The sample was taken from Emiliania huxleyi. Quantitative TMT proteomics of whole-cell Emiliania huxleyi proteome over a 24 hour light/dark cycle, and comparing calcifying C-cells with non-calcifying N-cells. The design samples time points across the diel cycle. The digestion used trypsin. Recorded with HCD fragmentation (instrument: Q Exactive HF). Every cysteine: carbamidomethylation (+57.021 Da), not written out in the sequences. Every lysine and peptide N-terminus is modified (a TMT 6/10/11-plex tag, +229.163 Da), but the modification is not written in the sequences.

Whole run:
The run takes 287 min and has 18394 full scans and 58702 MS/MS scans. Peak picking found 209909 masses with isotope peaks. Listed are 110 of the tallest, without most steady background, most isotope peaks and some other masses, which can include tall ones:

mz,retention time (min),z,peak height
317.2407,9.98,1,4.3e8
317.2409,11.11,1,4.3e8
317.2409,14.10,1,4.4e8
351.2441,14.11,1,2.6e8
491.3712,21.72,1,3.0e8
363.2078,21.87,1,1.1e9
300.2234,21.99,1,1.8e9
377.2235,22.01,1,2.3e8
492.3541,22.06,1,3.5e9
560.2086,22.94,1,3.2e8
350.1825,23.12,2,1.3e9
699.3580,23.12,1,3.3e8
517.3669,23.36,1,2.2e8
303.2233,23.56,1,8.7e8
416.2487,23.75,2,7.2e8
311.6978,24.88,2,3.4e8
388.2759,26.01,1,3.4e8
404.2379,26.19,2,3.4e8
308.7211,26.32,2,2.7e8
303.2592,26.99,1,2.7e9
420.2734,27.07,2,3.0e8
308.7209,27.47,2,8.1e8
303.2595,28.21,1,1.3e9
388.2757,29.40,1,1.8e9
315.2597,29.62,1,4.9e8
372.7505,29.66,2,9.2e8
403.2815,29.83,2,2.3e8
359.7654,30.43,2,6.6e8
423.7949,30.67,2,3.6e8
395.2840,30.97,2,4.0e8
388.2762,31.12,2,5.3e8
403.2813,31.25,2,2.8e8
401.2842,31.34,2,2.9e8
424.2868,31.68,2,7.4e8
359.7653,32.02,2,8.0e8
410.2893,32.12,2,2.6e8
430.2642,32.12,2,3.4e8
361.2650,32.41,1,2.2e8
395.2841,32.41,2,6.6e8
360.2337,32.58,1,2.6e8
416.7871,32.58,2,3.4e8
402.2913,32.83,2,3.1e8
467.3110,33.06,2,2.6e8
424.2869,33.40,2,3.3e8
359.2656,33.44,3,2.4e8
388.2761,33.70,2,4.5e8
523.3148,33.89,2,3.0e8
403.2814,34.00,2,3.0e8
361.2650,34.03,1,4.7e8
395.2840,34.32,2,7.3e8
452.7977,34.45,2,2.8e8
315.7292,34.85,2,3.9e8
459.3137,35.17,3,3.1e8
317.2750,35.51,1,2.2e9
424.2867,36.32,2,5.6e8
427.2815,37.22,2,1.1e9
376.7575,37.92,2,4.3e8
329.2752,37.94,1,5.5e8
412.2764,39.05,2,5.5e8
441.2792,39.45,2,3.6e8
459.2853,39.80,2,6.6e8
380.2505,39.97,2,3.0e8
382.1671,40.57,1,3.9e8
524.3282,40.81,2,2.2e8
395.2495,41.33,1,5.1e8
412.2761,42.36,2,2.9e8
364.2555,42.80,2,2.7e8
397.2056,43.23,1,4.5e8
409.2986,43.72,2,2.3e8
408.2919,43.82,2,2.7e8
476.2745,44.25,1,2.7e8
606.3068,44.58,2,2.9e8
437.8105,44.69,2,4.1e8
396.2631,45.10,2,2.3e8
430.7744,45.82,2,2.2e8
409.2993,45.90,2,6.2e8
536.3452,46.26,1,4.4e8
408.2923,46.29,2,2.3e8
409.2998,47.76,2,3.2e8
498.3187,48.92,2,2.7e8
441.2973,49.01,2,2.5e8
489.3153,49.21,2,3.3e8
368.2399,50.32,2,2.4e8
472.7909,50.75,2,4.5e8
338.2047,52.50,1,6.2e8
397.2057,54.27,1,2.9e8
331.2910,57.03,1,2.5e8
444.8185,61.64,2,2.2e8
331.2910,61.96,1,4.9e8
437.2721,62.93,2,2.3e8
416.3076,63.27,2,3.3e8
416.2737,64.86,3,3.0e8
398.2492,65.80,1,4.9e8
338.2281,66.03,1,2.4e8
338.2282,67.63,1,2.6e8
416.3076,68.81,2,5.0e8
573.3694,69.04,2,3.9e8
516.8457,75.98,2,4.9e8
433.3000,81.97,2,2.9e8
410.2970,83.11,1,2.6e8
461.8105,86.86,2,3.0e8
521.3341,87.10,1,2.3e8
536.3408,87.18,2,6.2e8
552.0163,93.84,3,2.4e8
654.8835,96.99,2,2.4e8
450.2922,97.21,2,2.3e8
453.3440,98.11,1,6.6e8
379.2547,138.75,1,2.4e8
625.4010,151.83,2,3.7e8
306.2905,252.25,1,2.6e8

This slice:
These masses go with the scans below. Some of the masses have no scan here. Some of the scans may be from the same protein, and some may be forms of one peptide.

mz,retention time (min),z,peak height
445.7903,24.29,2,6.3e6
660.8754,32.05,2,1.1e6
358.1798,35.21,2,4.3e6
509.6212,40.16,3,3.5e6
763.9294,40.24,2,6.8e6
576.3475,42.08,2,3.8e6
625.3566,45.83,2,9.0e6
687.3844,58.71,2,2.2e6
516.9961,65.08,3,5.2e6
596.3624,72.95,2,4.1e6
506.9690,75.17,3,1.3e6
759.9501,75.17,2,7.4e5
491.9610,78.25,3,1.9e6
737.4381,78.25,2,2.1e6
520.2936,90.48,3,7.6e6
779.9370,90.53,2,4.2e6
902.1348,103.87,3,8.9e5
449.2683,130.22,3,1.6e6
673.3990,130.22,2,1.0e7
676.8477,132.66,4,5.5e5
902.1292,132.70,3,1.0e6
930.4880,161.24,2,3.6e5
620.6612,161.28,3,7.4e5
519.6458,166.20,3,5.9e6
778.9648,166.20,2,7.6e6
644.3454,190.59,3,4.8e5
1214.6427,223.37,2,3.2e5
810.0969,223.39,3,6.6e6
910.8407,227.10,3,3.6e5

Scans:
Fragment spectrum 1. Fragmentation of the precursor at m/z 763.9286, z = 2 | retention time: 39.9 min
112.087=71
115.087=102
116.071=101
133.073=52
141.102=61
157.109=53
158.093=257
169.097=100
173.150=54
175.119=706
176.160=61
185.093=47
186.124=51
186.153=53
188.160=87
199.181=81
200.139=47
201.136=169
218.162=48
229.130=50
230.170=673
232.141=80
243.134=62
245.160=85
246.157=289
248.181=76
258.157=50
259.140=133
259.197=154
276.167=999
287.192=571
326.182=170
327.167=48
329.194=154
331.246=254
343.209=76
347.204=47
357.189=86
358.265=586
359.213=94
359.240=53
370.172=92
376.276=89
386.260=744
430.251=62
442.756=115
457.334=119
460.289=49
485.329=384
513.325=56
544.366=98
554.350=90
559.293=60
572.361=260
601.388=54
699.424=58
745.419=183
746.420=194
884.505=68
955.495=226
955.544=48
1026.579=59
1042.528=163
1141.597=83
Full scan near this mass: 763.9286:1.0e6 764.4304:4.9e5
Proposed peptide: GVVSPTGGAAASPAR [confident, 99%]
Source protein: Uncharacterized protein (EHUX00137_LOCUS36643, A0A7S3WVM5)
Fragment ions: 112.087 is immonium R-NH3, 141.102 is int. PA-CO, 157.109 is y1-H2O, 158.093 is y1-NH3, 169.097 is int. PA, 175.119 is y1, 185.093 is int. SP, 229.130 is y2-NH3, 230.170 is intact tag, 246.157 is y2, 259.197 is a1, 287.192 is b1, 326.182 is y3-NH3, 327.167 is int. AASP, 343.209 is y3, 358.265 is a2, 386.260 is b2, 457.334 is a3, 485.329 is b3, 544.366 is a4, 554.350 is b4-H2O, 572.361 is b4, 884.505 is b8, 955.495 is y11, 955.544 is b9, 1026.579 is b10, 1042.528 is y12, 1141.597 is y13

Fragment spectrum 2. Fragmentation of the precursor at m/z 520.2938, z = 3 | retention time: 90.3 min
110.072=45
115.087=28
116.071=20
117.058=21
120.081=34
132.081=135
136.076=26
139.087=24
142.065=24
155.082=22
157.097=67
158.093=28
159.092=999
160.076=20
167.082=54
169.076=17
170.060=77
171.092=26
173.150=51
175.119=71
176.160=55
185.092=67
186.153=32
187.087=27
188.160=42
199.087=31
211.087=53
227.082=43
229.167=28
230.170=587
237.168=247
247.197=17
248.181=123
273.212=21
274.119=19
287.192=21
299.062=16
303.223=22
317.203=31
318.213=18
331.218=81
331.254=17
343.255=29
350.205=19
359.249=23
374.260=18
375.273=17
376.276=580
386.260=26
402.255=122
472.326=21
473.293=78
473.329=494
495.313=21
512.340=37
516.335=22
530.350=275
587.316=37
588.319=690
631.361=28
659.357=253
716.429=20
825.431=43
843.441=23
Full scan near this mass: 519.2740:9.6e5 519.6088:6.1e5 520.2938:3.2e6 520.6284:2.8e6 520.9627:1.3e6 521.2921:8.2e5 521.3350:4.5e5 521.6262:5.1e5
Proposed peptide: TAADAPSWGPK [confident, 99%]
Source protein: Uncharacterized protein (EHUX00137_LOCUS36643, A0A7S3WVM5)
Fragment ions: 155.082 is int. GP, 157.097 is int. PS-CO, 159.092 is immonium W, 167.082 is int. PS-H2O, 185.092 is int. PS, 230.170 is intact tag, 237.168 is y2^2, 274.119 is int. SW, 303.223 is a1, 331.218 is b1, 350.205 is y4-NH3^2, 359.249 is y1-NH3, 374.260 is a2, 376.276 is y1, 402.255 is b2, 473.293 is b3, 473.329 is y2, 512.340 is y3-H2O, 530.350 is y3, 588.319 is b4, 631.361 is a5, 659.357 is b5, 716.429 is y4, 825.431 is b7-H2O, 843.441 is b7

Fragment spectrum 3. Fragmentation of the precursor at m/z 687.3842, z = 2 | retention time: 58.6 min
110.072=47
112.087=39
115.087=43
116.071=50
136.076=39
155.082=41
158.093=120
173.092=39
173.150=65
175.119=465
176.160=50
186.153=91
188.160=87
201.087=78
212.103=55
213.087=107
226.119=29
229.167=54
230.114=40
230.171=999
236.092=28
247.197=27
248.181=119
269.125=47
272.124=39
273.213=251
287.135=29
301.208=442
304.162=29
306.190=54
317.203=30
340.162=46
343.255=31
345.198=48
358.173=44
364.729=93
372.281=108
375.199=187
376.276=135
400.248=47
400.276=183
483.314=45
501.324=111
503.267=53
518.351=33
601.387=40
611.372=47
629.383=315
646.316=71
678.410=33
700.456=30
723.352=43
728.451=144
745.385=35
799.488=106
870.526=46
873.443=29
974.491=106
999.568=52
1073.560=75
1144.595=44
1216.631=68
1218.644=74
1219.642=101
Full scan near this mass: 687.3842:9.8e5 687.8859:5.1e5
Proposed peptide: AVTQVAAEAER [confident, 99%]
Source protein: Uncharacterized protein (EHUX00137_LOCUS36643, A0A7S3WVM5)
Fragment ions: 112.087 is immonium R-NH3, 158.093 is y1-NH3, 173.092 is int. AE-CO, 175.119 is y1, 201.087 is int. AE, 212.103 is int. TQ-H2O, 230.114 is int. TQ, 230.171 is intact tag, 272.124 is int. AAE, 273.213 is a1, 287.135 is y2-NH3, 301.208 is b1, 304.162 is y2, 358.173 is y3-NH3, 372.281 is a2, 375.199 is y3, 400.276 is b2, 483.314 is b3-H2O, 501.324 is b3, 601.387 is a4, 611.372 is b4-H2O, 629.383 is b4, 646.316 is y6, 700.456 is a5, 728.451 is b5, 745.385 is y7, 799.488 is b6, 870.526 is b7, 873.443 is y8, 974.491 is y9, 999.568 is b8, 1073.560 is y10

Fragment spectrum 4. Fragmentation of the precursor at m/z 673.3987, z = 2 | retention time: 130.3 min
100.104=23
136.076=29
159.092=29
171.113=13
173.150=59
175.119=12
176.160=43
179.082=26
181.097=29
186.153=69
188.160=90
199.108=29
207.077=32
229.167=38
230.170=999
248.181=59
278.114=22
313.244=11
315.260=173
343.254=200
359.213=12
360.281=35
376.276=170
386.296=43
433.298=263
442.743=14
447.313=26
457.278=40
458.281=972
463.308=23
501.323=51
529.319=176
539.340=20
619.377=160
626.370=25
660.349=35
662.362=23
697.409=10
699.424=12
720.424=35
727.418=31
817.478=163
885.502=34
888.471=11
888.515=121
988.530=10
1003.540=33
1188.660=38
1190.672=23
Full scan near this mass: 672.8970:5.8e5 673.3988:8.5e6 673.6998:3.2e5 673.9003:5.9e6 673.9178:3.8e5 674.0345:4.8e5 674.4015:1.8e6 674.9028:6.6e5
Proposed peptide: LDAPTWGK [confident, 99%]
Source protein: Uncharacterized protein (EHUX00137_LOCUS36643, A0A7S3WVM5)
Fragment ions: 159.092 is immonium W, 171.113 is int. PT-CO, 181.097 is int. PT-H2O, 199.108 is int. PT, 230.170 is intact tag, 315.260 is a1, 343.254 is b1, 376.276 is y1, 433.298 is y2, 458.281 is b2, 501.323 is a3, 529.319 is b3, 619.377 is y3, 626.370 is b4, 699.424 is a5, 720.424 is y4, 727.418 is b5, 817.478 is y5, 888.515 is y6, 1003.540 is y7

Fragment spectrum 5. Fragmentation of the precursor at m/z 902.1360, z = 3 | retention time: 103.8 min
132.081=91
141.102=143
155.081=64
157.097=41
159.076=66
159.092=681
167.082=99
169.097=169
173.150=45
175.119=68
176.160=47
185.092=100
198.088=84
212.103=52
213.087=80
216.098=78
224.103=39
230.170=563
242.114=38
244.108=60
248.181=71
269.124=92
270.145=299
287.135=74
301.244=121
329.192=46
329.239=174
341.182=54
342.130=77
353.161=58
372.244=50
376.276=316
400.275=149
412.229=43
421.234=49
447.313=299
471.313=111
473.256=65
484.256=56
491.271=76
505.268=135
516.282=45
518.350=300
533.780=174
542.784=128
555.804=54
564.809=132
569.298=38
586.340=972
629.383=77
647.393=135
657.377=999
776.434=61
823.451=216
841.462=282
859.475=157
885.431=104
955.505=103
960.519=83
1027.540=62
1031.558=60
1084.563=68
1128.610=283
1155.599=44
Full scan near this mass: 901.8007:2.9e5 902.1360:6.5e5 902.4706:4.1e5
Proposed peptide: VAADAPSWGASAGAAPAM[Oxidation]TEEAAK [fairly confident, 90%]
Source protein: Uncharacterized protein (EHUX00137_LOCUS36643, A0A7S3WVM5)
Fragment ions: 141.102 is int. AP-CO, 157.097 is int. PS-CO, 159.076 is int. AS, 159.092 is immonium W, 167.082 is int. PS-H2O, 169.097 is int. AP, 185.092 is int. PS, 198.088 is int. GAS-H2O, 216.098 is int. GAS, 230.170 is intact tag, 244.108 is int. WG, 287.135 is int. GASA, 301.244 is a1, 329.239 is b1, 376.276 is y1, 400.275 is b2, 447.313 is y2, 471.313 is b3, 518.350 is y3, 586.340 is b4, 629.383 is y4-H2O, 647.393 is y4, 657.377 is b5, 776.434 is y5, 823.451 is b7-H2O, 841.462 is b7, 859.475 is y6-H2O, 960.519 is y7-CH4SO, 1027.540 is b8, 1031.558 is y8-CH4SO, 1084.563 is b9, 1128.610 is y9-CH4SO, 1155.599 is b10

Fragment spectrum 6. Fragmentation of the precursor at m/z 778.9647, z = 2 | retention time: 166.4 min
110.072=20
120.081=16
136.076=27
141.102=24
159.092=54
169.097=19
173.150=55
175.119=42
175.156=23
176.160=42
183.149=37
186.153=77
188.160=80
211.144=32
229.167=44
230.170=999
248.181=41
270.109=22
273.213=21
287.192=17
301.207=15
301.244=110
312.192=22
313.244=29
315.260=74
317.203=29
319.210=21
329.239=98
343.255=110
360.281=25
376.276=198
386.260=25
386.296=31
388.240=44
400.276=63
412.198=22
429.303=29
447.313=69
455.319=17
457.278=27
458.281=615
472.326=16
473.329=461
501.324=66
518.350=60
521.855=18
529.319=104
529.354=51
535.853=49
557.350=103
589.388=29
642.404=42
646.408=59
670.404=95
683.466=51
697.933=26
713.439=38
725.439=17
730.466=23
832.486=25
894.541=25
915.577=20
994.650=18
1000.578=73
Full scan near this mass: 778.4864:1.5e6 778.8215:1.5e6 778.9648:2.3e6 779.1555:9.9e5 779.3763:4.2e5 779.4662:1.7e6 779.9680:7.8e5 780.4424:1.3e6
Proposed peptide: LDVPAWGAAAK [confident, 99%]
Source protein: Uncharacterized protein (EHUX00137_LOCUS36643, A0A7S3WVM5)
Fragment ions: 159.092 is immonium W, 230.170 is intact tag, 315.260 is a1, 343.255 is b1, 376.276 is y1, 412.198 is int. PAWG, 429.303 is y2-H2O, 447.313 is y2, 458.281 is b2, 501.324 is y3-NH3, 518.350 is y3, 529.354 is a3, 557.350 is b3, 589.388 is y4, 646.408 is y5, 725.439 is b5, 832.486 is y6, 1000.578 is y8
Likely co-fragmented peptide: VAEIAKPGDPLTPLPK (3+), giving 400.276 is b2, 473.329 is y2, 529.319 is b3, 642.404 is b4, 683.466 is y4, 713.439 is b5, 994.650 is y7

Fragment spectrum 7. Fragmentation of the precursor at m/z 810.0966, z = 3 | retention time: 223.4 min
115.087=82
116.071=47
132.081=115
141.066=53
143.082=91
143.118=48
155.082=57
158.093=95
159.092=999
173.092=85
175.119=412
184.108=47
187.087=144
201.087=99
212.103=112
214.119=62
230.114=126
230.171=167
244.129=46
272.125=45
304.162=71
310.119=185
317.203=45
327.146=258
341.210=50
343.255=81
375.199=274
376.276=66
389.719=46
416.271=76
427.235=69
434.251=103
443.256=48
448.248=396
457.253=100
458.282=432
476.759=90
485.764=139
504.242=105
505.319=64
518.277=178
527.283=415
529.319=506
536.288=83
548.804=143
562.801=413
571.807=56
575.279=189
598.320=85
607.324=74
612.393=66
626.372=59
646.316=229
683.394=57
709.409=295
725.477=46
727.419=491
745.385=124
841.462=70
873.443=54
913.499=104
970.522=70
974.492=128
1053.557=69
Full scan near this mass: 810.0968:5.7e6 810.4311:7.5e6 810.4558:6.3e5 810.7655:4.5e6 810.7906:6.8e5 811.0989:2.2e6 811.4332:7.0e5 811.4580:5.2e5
Compared with scan 3, this peptide measures about 1054.51 Da heavier. The peaks in common include scan 3's y1, y2, y3, y6, y7, y8 and y9.
Proposed peptide: LDAPTWGTAAAAVTQVAAEAER [confident, 99%]
Source protein: Uncharacterized protein (EHUX00137_LOCUS36643, A0A7S3WVM5)
Fragment ions: 115.087 is int. AA-CO, 143.082 is int. AA, 155.082 is int. TA-H2O, 158.093 is y1-NH3, 159.092 is immonium W, 173.092 is int. TA, 175.119 is y1, 201.087 is int. AE, 212.103 is int. TQ-H2O, 214.119 is int. AAA, 230.114 is int. TQ, 230.171 is intact tag, 244.129 is int. TAA, 272.125 is int. AAE, 304.162 is y2, 343.255 is b1, 375.199 is y3, 458.282 is b2, 504.242 is y4, 529.319 is b3, 575.279 is y5, 626.372 is b4, 646.316 is y6, 709.409 is b5-H2O, 727.419 is b5, 745.385 is y7, 873.443 is y8, 913.499 is b6, 970.522 is b7, 974.492 is y9, 1053.557 is b8-H2O

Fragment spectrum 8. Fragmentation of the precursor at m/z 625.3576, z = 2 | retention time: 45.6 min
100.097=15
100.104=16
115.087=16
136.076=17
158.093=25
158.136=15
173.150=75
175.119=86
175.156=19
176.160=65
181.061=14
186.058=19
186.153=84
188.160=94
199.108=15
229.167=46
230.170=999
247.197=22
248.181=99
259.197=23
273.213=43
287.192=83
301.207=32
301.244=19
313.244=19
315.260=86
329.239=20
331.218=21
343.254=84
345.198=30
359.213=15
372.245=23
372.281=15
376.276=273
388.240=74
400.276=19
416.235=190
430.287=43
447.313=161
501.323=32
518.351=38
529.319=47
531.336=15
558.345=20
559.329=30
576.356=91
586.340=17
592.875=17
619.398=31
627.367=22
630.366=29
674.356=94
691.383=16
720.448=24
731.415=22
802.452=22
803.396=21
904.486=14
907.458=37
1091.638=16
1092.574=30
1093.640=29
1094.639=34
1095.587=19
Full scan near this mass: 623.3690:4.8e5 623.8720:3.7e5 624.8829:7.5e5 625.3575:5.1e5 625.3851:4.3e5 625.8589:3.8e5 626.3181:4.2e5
Proposed peptide: LSEDEAK [confident, 99%]
Source protein: Uncharacterized protein (EHUX00137_LOCUS36643, A0A7S3WVM5)
Fragment ions: 230.170 is intact tag, 315.260 is a1, 343.254 is b1, 376.276 is y1, 430.287 is b2, 447.313 is y2, 531.336 is a3, 558.345 is y3-H2O, 559.329 is b3, 576.356 is y3, 674.356 is b4, 691.383 is y4, 803.396 is b5, 907.458 is y6

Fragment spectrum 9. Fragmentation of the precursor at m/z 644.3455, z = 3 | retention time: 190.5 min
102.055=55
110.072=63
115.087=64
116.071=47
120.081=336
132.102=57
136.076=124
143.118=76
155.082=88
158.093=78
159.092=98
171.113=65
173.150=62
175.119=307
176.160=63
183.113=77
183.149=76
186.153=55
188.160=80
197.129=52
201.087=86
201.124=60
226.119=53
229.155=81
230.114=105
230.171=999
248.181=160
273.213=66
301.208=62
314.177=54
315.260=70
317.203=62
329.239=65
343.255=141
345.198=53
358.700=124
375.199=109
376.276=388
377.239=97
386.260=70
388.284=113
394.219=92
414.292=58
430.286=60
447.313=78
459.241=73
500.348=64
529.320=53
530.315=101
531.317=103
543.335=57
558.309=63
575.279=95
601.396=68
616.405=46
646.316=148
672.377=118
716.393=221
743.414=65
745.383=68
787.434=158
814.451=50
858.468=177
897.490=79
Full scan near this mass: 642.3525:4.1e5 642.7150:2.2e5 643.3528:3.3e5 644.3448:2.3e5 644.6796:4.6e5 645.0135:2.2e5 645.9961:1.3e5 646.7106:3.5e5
Compared with scan 7, the neutral mass is about 497.25 Da lighter. Recurring here: that scan's y1, y3, y5, y6 and y7.
Proposed peptide: WGTAAAAVTQVAAEAER [confident, 99%]
Source protein: Uncharacterized protein (EHUX00137_LOCUS36643, A0A7S3WVM5)
Fragment ions: 102.055 is immonium E, 158.093 is y1-NH3, 159.092 is immonium W, 175.119 is y1, 230.114 is int. GTA, 230.171 is intact tag, 375.199 is y3, 575.279 is y5, 646.316 is y6, 716.393 is b5, 745.383 is y7, 787.434 is b6, 858.468 is b7

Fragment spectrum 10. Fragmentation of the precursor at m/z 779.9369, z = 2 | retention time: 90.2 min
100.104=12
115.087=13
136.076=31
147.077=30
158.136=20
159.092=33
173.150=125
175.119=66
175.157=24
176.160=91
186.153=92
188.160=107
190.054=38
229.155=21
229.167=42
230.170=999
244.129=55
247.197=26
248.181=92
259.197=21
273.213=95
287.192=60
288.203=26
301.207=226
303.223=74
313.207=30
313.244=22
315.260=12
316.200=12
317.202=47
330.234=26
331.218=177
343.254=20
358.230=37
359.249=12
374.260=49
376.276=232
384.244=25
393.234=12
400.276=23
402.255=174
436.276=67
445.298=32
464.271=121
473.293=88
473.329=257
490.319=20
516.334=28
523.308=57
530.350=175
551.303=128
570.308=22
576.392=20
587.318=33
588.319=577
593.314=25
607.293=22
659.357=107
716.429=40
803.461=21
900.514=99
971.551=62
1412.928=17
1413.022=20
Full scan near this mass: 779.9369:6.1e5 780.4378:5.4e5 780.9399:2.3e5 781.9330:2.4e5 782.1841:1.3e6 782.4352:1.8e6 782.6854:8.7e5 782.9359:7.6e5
Same neutral mass as scan 2, at another charge and at about the same time. The peaks in common include scan 2's b2, b3, b4, b5, y1, y2, y3 and y4.
Proposed peptide: TAADAPSWGPK [confident, 99%]
Source protein: Uncharacterized protein (EHUX00137_LOCUS36643, A0A7S3WVM5)
Fragment ions: 159.092 is immonium W, 230.170 is intact tag, 303.223 is a1, 331.218 is b1, 359.249 is y1-NH3, 374.260 is a2, 376.276 is y1, 384.244 is b2-H2O, 402.255 is b2, 445.298 is a3, 473.293 is b3, 473.329 is y2, 530.350 is y3, 570.308 is b4-H2O, 588.319 is b4, 659.357 is b5, 716.429 is y4, 803.461 is y5, 900.514 is y6, 971.551 is y7

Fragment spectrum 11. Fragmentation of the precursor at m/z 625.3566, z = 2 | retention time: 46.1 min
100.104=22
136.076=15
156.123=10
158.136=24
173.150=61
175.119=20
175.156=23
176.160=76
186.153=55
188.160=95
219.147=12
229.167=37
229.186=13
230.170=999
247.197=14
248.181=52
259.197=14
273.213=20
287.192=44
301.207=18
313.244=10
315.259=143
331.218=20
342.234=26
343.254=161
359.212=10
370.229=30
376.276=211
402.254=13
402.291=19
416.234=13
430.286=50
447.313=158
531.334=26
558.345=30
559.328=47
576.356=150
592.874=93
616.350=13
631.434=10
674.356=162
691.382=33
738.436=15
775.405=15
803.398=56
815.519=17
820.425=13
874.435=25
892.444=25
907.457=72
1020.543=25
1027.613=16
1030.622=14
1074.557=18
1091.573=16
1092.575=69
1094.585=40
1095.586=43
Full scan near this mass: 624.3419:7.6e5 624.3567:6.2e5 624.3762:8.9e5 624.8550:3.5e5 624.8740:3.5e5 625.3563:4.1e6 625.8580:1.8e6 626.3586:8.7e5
Same precursor as scan 8. The peaks in common include that scan's b3, b4, b5, y1, y2, y3, y4 and y6.
Proposed peptide: LSEDEAK [confident, 99%]
Source protein: Uncharacterized protein (EHUX00137_LOCUS36643, A0A7S3WVM5)
Fragment ions: 230.170 is intact tag, 315.259 is a1, 343.254 is b1, 376.276 is y1, 402.291 is a2, 430.286 is b2, 447.313 is y2, 531.334 is a3, 558.345 is y3-H2O, 559.328 is b3, 576.356 is y3, 616.350 is parent-H2O^2, 674.356 is b4, 691.382 is y4, 775.405 is a5, 803.398 is b5, 820.425 is y5, 874.435 is b6, 907.457 is y6

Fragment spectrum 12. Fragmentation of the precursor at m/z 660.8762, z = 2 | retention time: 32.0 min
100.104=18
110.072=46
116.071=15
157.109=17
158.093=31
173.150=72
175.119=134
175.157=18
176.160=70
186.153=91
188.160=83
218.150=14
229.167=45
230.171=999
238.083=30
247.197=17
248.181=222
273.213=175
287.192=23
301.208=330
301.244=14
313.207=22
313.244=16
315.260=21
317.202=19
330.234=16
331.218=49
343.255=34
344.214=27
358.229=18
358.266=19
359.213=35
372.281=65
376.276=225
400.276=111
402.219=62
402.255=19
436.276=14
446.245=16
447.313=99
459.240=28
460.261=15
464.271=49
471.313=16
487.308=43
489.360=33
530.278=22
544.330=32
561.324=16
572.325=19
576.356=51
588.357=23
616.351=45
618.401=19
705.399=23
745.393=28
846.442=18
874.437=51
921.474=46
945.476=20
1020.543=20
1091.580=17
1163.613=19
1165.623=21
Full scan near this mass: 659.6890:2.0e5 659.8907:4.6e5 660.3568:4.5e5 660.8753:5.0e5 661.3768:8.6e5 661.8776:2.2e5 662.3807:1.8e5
Proposed peptide: AVSEEEAK [confident, 99%]
Source protein: Uncharacterized protein (EHUX00137_LOCUS36643, A0A7S3WVM5)
Fragment ions: 230.171 is intact tag, 273.213 is a1, 301.208 is b1, 358.266 is y1-H2O, 372.281 is a2, 376.276 is y1, 400.276 is b2, 447.313 is y2, 487.308 is b3, 576.356 is y3, 588.357 is a4, 616.351 is b4, 705.399 is y4, 745.393 is b5, 846.442 is a6, 874.437 is b6, 921.474 is y6, 945.476 is b7, 1020.543 is y7

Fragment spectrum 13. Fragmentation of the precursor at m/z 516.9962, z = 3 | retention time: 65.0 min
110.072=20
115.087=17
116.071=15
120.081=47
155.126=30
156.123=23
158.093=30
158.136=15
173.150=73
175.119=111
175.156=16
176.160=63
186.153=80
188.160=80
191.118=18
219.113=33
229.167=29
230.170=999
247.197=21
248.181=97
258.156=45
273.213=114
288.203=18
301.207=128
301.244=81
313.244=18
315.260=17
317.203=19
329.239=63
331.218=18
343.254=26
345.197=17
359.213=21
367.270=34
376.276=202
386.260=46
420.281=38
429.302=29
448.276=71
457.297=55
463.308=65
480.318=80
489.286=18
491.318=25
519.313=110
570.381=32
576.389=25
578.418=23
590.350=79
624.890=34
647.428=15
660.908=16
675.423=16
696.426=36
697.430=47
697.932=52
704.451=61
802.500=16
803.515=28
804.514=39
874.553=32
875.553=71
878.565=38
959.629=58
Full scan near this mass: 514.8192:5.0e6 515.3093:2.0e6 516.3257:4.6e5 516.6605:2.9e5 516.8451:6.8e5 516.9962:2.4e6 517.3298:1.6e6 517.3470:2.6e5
Proposed peptide: AFAAPEKK [confident, 99%]
Source protein: Uncharacterized protein (EMIHUDRAFT_454249, R1DYV6)
Fragment ions: 120.081 is immonium F, 230.170 is intact tag, 273.213 is a1, 301.207 is b1, 367.270 is y2^2, 376.276 is y1, 420.281 is a2, 448.276 is b2, 480.318 is y4^2, 491.318 is a3, 519.313 is b3, 590.350 is b4, 624.890 is y7^2, 959.629 is y4

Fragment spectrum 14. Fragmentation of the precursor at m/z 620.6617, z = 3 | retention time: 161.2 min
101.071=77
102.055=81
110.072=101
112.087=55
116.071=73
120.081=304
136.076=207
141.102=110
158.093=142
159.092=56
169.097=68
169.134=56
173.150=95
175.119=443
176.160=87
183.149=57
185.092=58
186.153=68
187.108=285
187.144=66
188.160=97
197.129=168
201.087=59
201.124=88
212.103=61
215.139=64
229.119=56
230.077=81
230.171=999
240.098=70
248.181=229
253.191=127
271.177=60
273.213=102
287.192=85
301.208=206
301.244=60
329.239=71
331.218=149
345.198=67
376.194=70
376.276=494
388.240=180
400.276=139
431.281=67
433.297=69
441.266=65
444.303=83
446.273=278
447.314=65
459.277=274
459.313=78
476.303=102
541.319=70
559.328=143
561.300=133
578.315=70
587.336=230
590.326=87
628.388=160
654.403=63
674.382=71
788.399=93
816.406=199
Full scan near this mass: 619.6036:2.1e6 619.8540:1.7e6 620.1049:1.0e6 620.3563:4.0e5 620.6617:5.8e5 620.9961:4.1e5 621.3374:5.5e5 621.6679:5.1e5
Proposed peptide: ASAQNDLEQLDSALR [confident, 99%]
Source protein: ANK_REP_REGION domain-containing protein (EHUX00137_LOCUS22746, A0A7S3WHD8)
Fragment ions: 101.071 is immonium Q, 102.055 is immonium E, 112.087 is immonium R-NH3, 158.093 is y1-NH3, 175.119 is y1, 230.171 is intact tag, 271.177 is y2-NH3, 273.213 is a1, 301.208 is b1, 388.240 is b2, 431.281 is a3, 441.266 is b3-H2O, 446.273 is y4, 459.277 is b3, 561.300 is y5, 587.336 is b4, 674.382 is y6, 816.406 is b6

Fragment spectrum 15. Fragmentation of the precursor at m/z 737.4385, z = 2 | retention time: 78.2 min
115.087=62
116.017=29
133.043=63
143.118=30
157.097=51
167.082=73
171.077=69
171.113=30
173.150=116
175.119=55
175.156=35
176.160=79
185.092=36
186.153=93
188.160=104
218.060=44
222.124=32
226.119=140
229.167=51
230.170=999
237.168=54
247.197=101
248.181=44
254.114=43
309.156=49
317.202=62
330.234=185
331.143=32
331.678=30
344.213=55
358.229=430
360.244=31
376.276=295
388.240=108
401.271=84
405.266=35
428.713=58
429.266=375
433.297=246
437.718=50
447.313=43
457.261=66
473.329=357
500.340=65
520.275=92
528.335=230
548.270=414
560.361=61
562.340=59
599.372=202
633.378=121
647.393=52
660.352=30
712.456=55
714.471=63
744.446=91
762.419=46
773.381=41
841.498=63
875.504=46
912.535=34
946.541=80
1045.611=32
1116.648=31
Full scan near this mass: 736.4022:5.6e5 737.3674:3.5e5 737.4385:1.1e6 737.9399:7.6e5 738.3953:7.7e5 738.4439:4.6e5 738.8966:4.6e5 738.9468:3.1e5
Proposed peptide: QAVALEAEGK [confident, 99%]
Source protein: Uncharacterized protein (EMIHUDRAFT_454249, R1DYV6)
Fragment ions: 230.170 is intact tag, 330.234 is a1, 358.229 is b1, 376.276 is y1, 401.271 is a2, 429.266 is b2, 433.297 is y2, 500.340 is a3, 528.335 is b3, 562.340 is y3, 599.372 is b4, 633.378 is y4, 712.456 is b5, 762.419 is y5, 841.498 is b6, 875.504 is y6, 912.535 is b7, 946.541 is y7, 1045.611 is y8, 1116.648 is y9
Likely co-fragmented peptide: SACPQTCGLCTPSSPK (3+), giving 388.240 is b2, 473.329 is y2, 548.270 is b3, 560.361 is y3, 647.393 is y4, 744.446 is y5, 773.381 is b5

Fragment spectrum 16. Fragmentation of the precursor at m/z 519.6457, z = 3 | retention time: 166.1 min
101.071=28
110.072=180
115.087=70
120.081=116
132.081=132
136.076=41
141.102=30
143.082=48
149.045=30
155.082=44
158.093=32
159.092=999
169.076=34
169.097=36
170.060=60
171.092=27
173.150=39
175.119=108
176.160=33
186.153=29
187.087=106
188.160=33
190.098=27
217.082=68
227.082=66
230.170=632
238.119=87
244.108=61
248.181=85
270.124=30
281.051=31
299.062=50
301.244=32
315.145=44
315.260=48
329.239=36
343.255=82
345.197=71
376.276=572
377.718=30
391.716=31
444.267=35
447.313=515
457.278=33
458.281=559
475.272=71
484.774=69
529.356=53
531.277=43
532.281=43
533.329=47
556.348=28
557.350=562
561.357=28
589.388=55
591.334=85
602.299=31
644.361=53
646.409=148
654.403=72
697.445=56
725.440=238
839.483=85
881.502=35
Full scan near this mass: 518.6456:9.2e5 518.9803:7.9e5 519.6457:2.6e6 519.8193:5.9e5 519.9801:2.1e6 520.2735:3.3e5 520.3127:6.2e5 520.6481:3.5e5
Same neutral mass as scan 6, in a different charge state and at about the same time. Recurring here: scan 6's b1, b2, b3, b5, y1, y2, y4 and y5.
Proposed peptide: LDVPAWGAAAK [confident, 99%]
Source protein: Uncharacterized protein (EHUX00137_LOCUS36643, A0A7S3WVM5)
Fragment ions: 115.087 is int. AA-CO, 141.102 is int. PA-CO, 143.082 is int. AA, 159.092 is immonium W, 169.097 is int. PA, 230.170 is intact tag, 244.108 is int. WG, 315.145 is int. AWG, 315.260 is a1, 343.255 is b1, 376.276 is y1, 447.313 is y2, 458.281 is b2, 529.356 is a3, 557.350 is b3, 589.388 is y4, 646.409 is y5, 654.403 is b4, 697.445 is a5, 725.440 is b5

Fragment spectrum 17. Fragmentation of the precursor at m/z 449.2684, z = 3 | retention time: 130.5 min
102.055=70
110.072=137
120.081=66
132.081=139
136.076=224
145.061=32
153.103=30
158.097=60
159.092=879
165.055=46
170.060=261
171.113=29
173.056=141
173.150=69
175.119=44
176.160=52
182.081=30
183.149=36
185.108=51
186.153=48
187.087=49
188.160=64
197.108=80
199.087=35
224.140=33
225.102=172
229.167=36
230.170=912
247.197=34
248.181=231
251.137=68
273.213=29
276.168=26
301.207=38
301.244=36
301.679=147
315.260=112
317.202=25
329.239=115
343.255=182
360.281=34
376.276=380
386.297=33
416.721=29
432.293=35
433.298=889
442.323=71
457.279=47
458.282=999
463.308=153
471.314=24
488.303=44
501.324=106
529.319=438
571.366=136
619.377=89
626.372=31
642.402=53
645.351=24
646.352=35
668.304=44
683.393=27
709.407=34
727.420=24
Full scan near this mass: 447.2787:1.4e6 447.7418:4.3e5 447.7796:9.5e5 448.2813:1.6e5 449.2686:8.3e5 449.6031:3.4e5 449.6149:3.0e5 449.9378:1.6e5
The same neutral mass as scan 4, in a different charge state and at about the same time. The peaks in common include that scan's b1, b2, b3, b4, b5, y1, y2 and y3.
Proposed peptide: LDAPTWGK [confident, 99%]
Source protein: Uncharacterized protein (EHUX00137_LOCUS36643, A0A7S3WVM5)
Fragment ions: 159.092 is immonium W, 230.170 is intact tag, 301.679 is y3-NH3^2, 315.260 is a1, 343.255 is b1, 376.276 is y1, 433.298 is y2, 458.282 is b2, 501.324 is a3, 529.319 is b3, 619.377 is y3, 626.372 is b4, 709.407 is b5-H2O, 727.420 is b5

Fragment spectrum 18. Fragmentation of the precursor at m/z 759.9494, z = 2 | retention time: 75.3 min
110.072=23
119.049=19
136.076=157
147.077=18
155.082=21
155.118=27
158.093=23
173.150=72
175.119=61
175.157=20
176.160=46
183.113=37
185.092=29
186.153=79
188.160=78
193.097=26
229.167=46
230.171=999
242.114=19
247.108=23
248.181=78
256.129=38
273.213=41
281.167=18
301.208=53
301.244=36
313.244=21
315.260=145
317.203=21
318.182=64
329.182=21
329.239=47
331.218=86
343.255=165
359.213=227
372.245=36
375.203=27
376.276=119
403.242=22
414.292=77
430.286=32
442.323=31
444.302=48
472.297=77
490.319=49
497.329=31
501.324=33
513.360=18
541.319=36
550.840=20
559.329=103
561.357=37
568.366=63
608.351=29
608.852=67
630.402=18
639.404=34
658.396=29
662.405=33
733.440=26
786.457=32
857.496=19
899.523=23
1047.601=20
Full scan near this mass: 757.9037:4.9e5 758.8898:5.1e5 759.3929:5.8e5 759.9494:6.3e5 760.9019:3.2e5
Proposed peptide: EISVQATANK [confident, 99%]
Source protein: Uncharacterized protein (EHUX00137_LOCUS36643, A0A7S3WVM5)
Fragment ions: 230.171 is intact tag, 331.218 is a1, 359.213 is b1, 376.276 is y1, 444.302 is a2, 472.297 is b2, 490.319 is y2, 541.319 is b3-H2O, 559.329 is b3, 561.357 is y3, 630.402 is a4, 658.396 is b4, 662.405 is y4, 733.440 is y5, 786.457 is b5, 857.496 is b6, 1047.601 is y8

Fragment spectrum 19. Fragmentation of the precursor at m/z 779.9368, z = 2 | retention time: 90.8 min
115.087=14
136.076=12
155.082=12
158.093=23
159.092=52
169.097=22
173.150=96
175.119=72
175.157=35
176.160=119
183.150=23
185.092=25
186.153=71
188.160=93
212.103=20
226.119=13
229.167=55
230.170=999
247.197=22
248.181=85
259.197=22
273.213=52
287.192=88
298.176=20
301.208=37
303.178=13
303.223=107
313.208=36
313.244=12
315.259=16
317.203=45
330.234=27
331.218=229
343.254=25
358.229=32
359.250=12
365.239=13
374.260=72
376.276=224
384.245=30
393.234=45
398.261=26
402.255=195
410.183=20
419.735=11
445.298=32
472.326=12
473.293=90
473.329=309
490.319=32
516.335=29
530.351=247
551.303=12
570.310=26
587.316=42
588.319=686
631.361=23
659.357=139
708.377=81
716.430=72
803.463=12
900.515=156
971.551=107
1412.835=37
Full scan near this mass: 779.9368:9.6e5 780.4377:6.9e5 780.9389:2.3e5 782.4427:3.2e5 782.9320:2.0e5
The same precursor as scan 10. The peaks in common include that scan's b5, y1, y2, y3, y4, y5, y6 and y7.
Proposed peptide: TAADAPSWGPK [confident, 99%]
Source protein: Uncharacterized protein (EHUX00137_LOCUS36643, A0A7S3WVM5)
Fragment ions: 155.082 is int. GP, 159.092 is immonium W, 169.097 is int. AP, 185.092 is int. PS, 230.170 is intact tag, 303.223 is a1, 331.218 is b1, 359.250 is y1-NH3, 374.260 is a2, 376.276 is y1, 384.245 is b2-H2O, 393.234 is y5-H2O^2, 402.255 is b2, 445.298 is a3, 473.293 is b3, 473.329 is y2, 530.351 is y3, 570.310 is b4-H2O, 588.319 is b4, 631.361 is a5, 659.357 is b5, 716.430 is y4, 803.463 is y5, 900.515 is y6, 971.551 is y7

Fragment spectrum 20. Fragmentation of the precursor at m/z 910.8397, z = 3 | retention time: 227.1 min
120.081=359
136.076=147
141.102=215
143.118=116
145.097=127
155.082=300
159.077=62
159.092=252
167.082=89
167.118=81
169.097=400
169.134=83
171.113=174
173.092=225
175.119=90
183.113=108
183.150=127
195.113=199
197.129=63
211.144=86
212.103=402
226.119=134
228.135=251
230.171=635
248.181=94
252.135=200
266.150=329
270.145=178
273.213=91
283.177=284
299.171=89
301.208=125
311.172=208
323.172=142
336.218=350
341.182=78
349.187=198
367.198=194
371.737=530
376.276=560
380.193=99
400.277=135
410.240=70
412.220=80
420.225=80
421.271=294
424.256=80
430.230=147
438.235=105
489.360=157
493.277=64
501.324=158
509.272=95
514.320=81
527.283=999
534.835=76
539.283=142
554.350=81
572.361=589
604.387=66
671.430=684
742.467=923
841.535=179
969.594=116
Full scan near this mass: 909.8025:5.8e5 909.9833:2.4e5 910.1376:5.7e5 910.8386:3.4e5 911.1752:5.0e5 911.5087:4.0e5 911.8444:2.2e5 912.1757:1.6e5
Proposed peptide: AVTAVAVQVAPGGVLDAPAWTPPATAA [fairly confident, 90%]
Source protein: Uncharacterized protein (EHUX00137_LOCUS36643, A0A7S3WVM5)
Fragment ions: 159.092 is immonium W, 212.103 is int. PGG, 226.119 is int. APG, 230.171 is intact tag, 252.135 is int. PAT-H2O, 266.150 is int. PPA, 270.145 is int. PAT, 273.213 is a1, 299.171 is int. AVQ, 301.208 is b1, 311.172 is int. PGGV, 341.182 is int. PATA, 367.198 is int. TPPA, 400.277 is b2, 412.220 is y5-H2O, 424.256 is int. PGGVL, 430.230 is y5, 438.235 is int. PPATA, 501.324 is b3, 509.272 is y6-H2O, 527.283 is y6, 539.283 is int. PGGVLD, 554.350 is b4-H2O, 572.361 is b4, 671.430 is b5, 742.467 is b6, 841.535 is b7, 969.594 is b8

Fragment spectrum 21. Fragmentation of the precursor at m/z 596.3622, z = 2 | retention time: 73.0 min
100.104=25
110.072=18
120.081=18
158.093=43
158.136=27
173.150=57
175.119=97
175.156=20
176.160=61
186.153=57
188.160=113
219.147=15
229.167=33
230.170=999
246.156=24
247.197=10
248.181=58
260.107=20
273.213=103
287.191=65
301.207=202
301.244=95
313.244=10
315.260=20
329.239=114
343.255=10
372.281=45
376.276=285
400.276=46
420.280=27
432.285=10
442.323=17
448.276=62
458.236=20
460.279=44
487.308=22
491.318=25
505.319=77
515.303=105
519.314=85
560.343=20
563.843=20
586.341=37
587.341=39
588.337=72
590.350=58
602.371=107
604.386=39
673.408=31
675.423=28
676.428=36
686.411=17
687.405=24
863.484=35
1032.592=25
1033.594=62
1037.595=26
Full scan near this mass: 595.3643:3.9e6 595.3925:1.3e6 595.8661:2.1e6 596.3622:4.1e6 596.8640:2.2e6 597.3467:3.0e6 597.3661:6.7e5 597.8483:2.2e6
Relative to scan 13, the neutral mass is about 357.26 Da lighter. Recurring here: scan 13's b1, b2, b3, b4 and y1. Shifted by that mass: that scan's y4 to 602.371 (y3 here).
Proposed peptide: AFAAPEK [confident, 99%]
Source protein: Uncharacterized protein (EMIHUDRAFT_454249, R1DYV6)
Fragment ions: 120.081 is immonium F, 230.170 is intact tag, 273.213 is a1, 301.207 is b1, 376.276 is y1, 420.280 is a2, 448.276 is b2, 487.308 is y2-H2O, 491.318 is a3, 505.319 is y2, 519.314 is b3, 590.350 is b4, 602.371 is y3, 673.408 is y4, 687.405 is b5

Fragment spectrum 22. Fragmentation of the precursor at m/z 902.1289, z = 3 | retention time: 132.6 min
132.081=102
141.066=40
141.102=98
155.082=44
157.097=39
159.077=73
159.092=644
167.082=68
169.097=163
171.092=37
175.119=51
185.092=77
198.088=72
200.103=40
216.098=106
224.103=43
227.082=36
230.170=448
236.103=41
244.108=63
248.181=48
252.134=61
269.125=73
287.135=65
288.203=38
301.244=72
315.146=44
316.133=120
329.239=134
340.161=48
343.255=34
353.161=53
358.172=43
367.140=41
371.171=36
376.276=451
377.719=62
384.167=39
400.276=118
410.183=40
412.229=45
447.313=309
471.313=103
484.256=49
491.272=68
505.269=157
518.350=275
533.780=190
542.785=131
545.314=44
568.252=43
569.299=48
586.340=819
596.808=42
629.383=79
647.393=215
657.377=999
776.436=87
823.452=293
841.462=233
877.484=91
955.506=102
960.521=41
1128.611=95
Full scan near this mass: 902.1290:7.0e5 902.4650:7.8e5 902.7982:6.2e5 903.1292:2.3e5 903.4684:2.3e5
The same precursor as scan 5, but 29 min later. Recurring here: that scan's b4, b5, b7, y1, y2, y3, y4 and y5.
Proposed peptide: VAADAPSWGASAGAAPAM[Oxidation]TEEAAK [confident, 99%]
Source protein: Uncharacterized protein (EHUX00137_LOCUS36643, A0A7S3WVM5)
Fragment ions: 141.066 is int. AS-H2O, 141.102 is int. AP-CO, 157.097 is int. PS-CO, 159.077 is int. AS, 159.092 is immonium W, 167.082 is int. PS-H2O, 169.097 is int. AP, 185.092 is int. PS, 198.088 is int. GAS-H2O, 200.103 is int. AGA, 216.098 is int. GAS, 230.170 is intact tag, 244.108 is int. WG, 287.135 is int. GASA, 301.244 is a1, 315.146 is int. WGA, 316.133 is int. PAM[Oxidation], 329.239 is b1, 353.161 is int. PSW-H2O, 371.171 is int. PSW, 376.276 is y1, 400.276 is b2, 447.313 is y2, 471.313 is b3, 518.350 is y3, 586.340 is b4, 596.808 is y9^2, 629.383 is y4-H2O, 647.393 is y4, 657.377 is b5, 776.436 is y5, 823.452 is b7-H2O, 841.462 is b7, 877.484 is y6, 960.521 is y7-CH4SO, 1128.611 is y9-CH4SO

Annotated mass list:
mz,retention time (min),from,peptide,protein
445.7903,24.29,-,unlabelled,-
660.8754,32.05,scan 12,AVSEEEAK,Uncharacterized protein (A0A7S3WVM5)
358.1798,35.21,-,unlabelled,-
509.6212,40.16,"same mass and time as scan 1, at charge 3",GVVSPTGGAAASPAR,Uncharacterized protein (A0A7S3WVM5)
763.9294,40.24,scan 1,GVVSPTGGAAASPAR,Uncharacterized protein (A0A7S3WVM5)
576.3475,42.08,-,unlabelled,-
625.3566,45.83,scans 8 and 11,LSEDEAK,Uncharacterized protein (A0A7S3WVM5)
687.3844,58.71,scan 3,AVTQVAAEAER,Uncharacterized protein (A0A7S3WVM5)
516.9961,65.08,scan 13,AFAAPEKK,Uncharacterized protein (R1DYV6)
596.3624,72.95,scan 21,AFAAPEK,Uncharacterized protein (R1DYV6)
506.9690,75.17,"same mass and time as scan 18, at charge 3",EISVQATANK,Uncharacterized protein (A0A7S3WVM5)
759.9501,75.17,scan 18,EISVQATANK,Uncharacterized protein (A0A7S3WVM5)
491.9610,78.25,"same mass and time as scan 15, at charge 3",QAVALEAEGK,Uncharacterized protein (R1DYV6)
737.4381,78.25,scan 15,QAVALEAEGK,Uncharacterized protein (R1DYV6)
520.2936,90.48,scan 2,TAADAPSWGPK,Uncharacterized protein (A0A7S3WVM5)
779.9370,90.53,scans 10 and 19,TAADAPSWGPK,Uncharacterized protein (A0A7S3WVM5)
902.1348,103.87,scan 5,VAADAPSWGASAGAAPAM[Oxidation]TEEAAK,Uncharacterized protein (A0A7S3WVM5)
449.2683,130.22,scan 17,LDAPTWGK,Uncharacterized protein (A0A7S3WVM5)
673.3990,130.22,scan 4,LDAPTWGK,Uncharacterized protein (A0A7S3WVM5)
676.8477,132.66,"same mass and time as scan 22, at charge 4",VAADAPSWGASAGAAPAM[Oxidation]TEEAAK,Uncharacterized protein (A0A7S3WVM5)
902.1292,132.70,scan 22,VAADAPSWGASAGAAPAM[Oxidation]TEEAAK,Uncharacterized protein (A0A7S3WVM5)
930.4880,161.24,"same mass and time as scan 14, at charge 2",ASAQNDLEQLDSALR,ANK_REP_REGION domain-containing protein (A0A7S3WHD8)
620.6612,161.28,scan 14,ASAQNDLEQLDSALR,ANK_REP_REGION domain-containing protein (A0A7S3WHD8)
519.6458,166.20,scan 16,LDVPAWGAAAK,Uncharacterized protein (A0A7S3WVM5)
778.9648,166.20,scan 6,LDVPAWGAAAK,Uncharacterized protein (A0A7S3WVM5)
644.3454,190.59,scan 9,WGTAAAAVTQVAAEAER,Uncharacterized protein (A0A7S3WVM5)
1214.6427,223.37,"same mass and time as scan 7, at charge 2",LDAPTWGTAAAAVTQVAAEAER,Uncharacterized protein (A0A7S3WVM5)
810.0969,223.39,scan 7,LDAPTWGTAAAAVTQVAAEAER,Uncharacterized protein (A0A7S3WVM5)
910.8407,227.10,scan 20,AVTAVAVQVAPGGVLDAPAWTPPATAA,Uncharacterized protein (A0A7S3WVM5)

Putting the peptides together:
- Scans 1, 2, 3, 4, 5, 6, 7, 8, 9, 10, 11, 12, 16, 17, 18, 19, 20 and 22: 12 peptides of Uncharacterized protein (EHUX00137_LOCUS36643, A0A7S3WVM5). These scans cover residues 47-57, 90-113, 198-205, 212-241, 248-269 and 302-349 of its 363 residues.
- Scans 13, 15 and 21: 3 peptides of Uncharacterized protein (EMIHUDRAFT_454249, R1DYV6). These scans cover residues 188-195 and 214-223 of its 501 residues.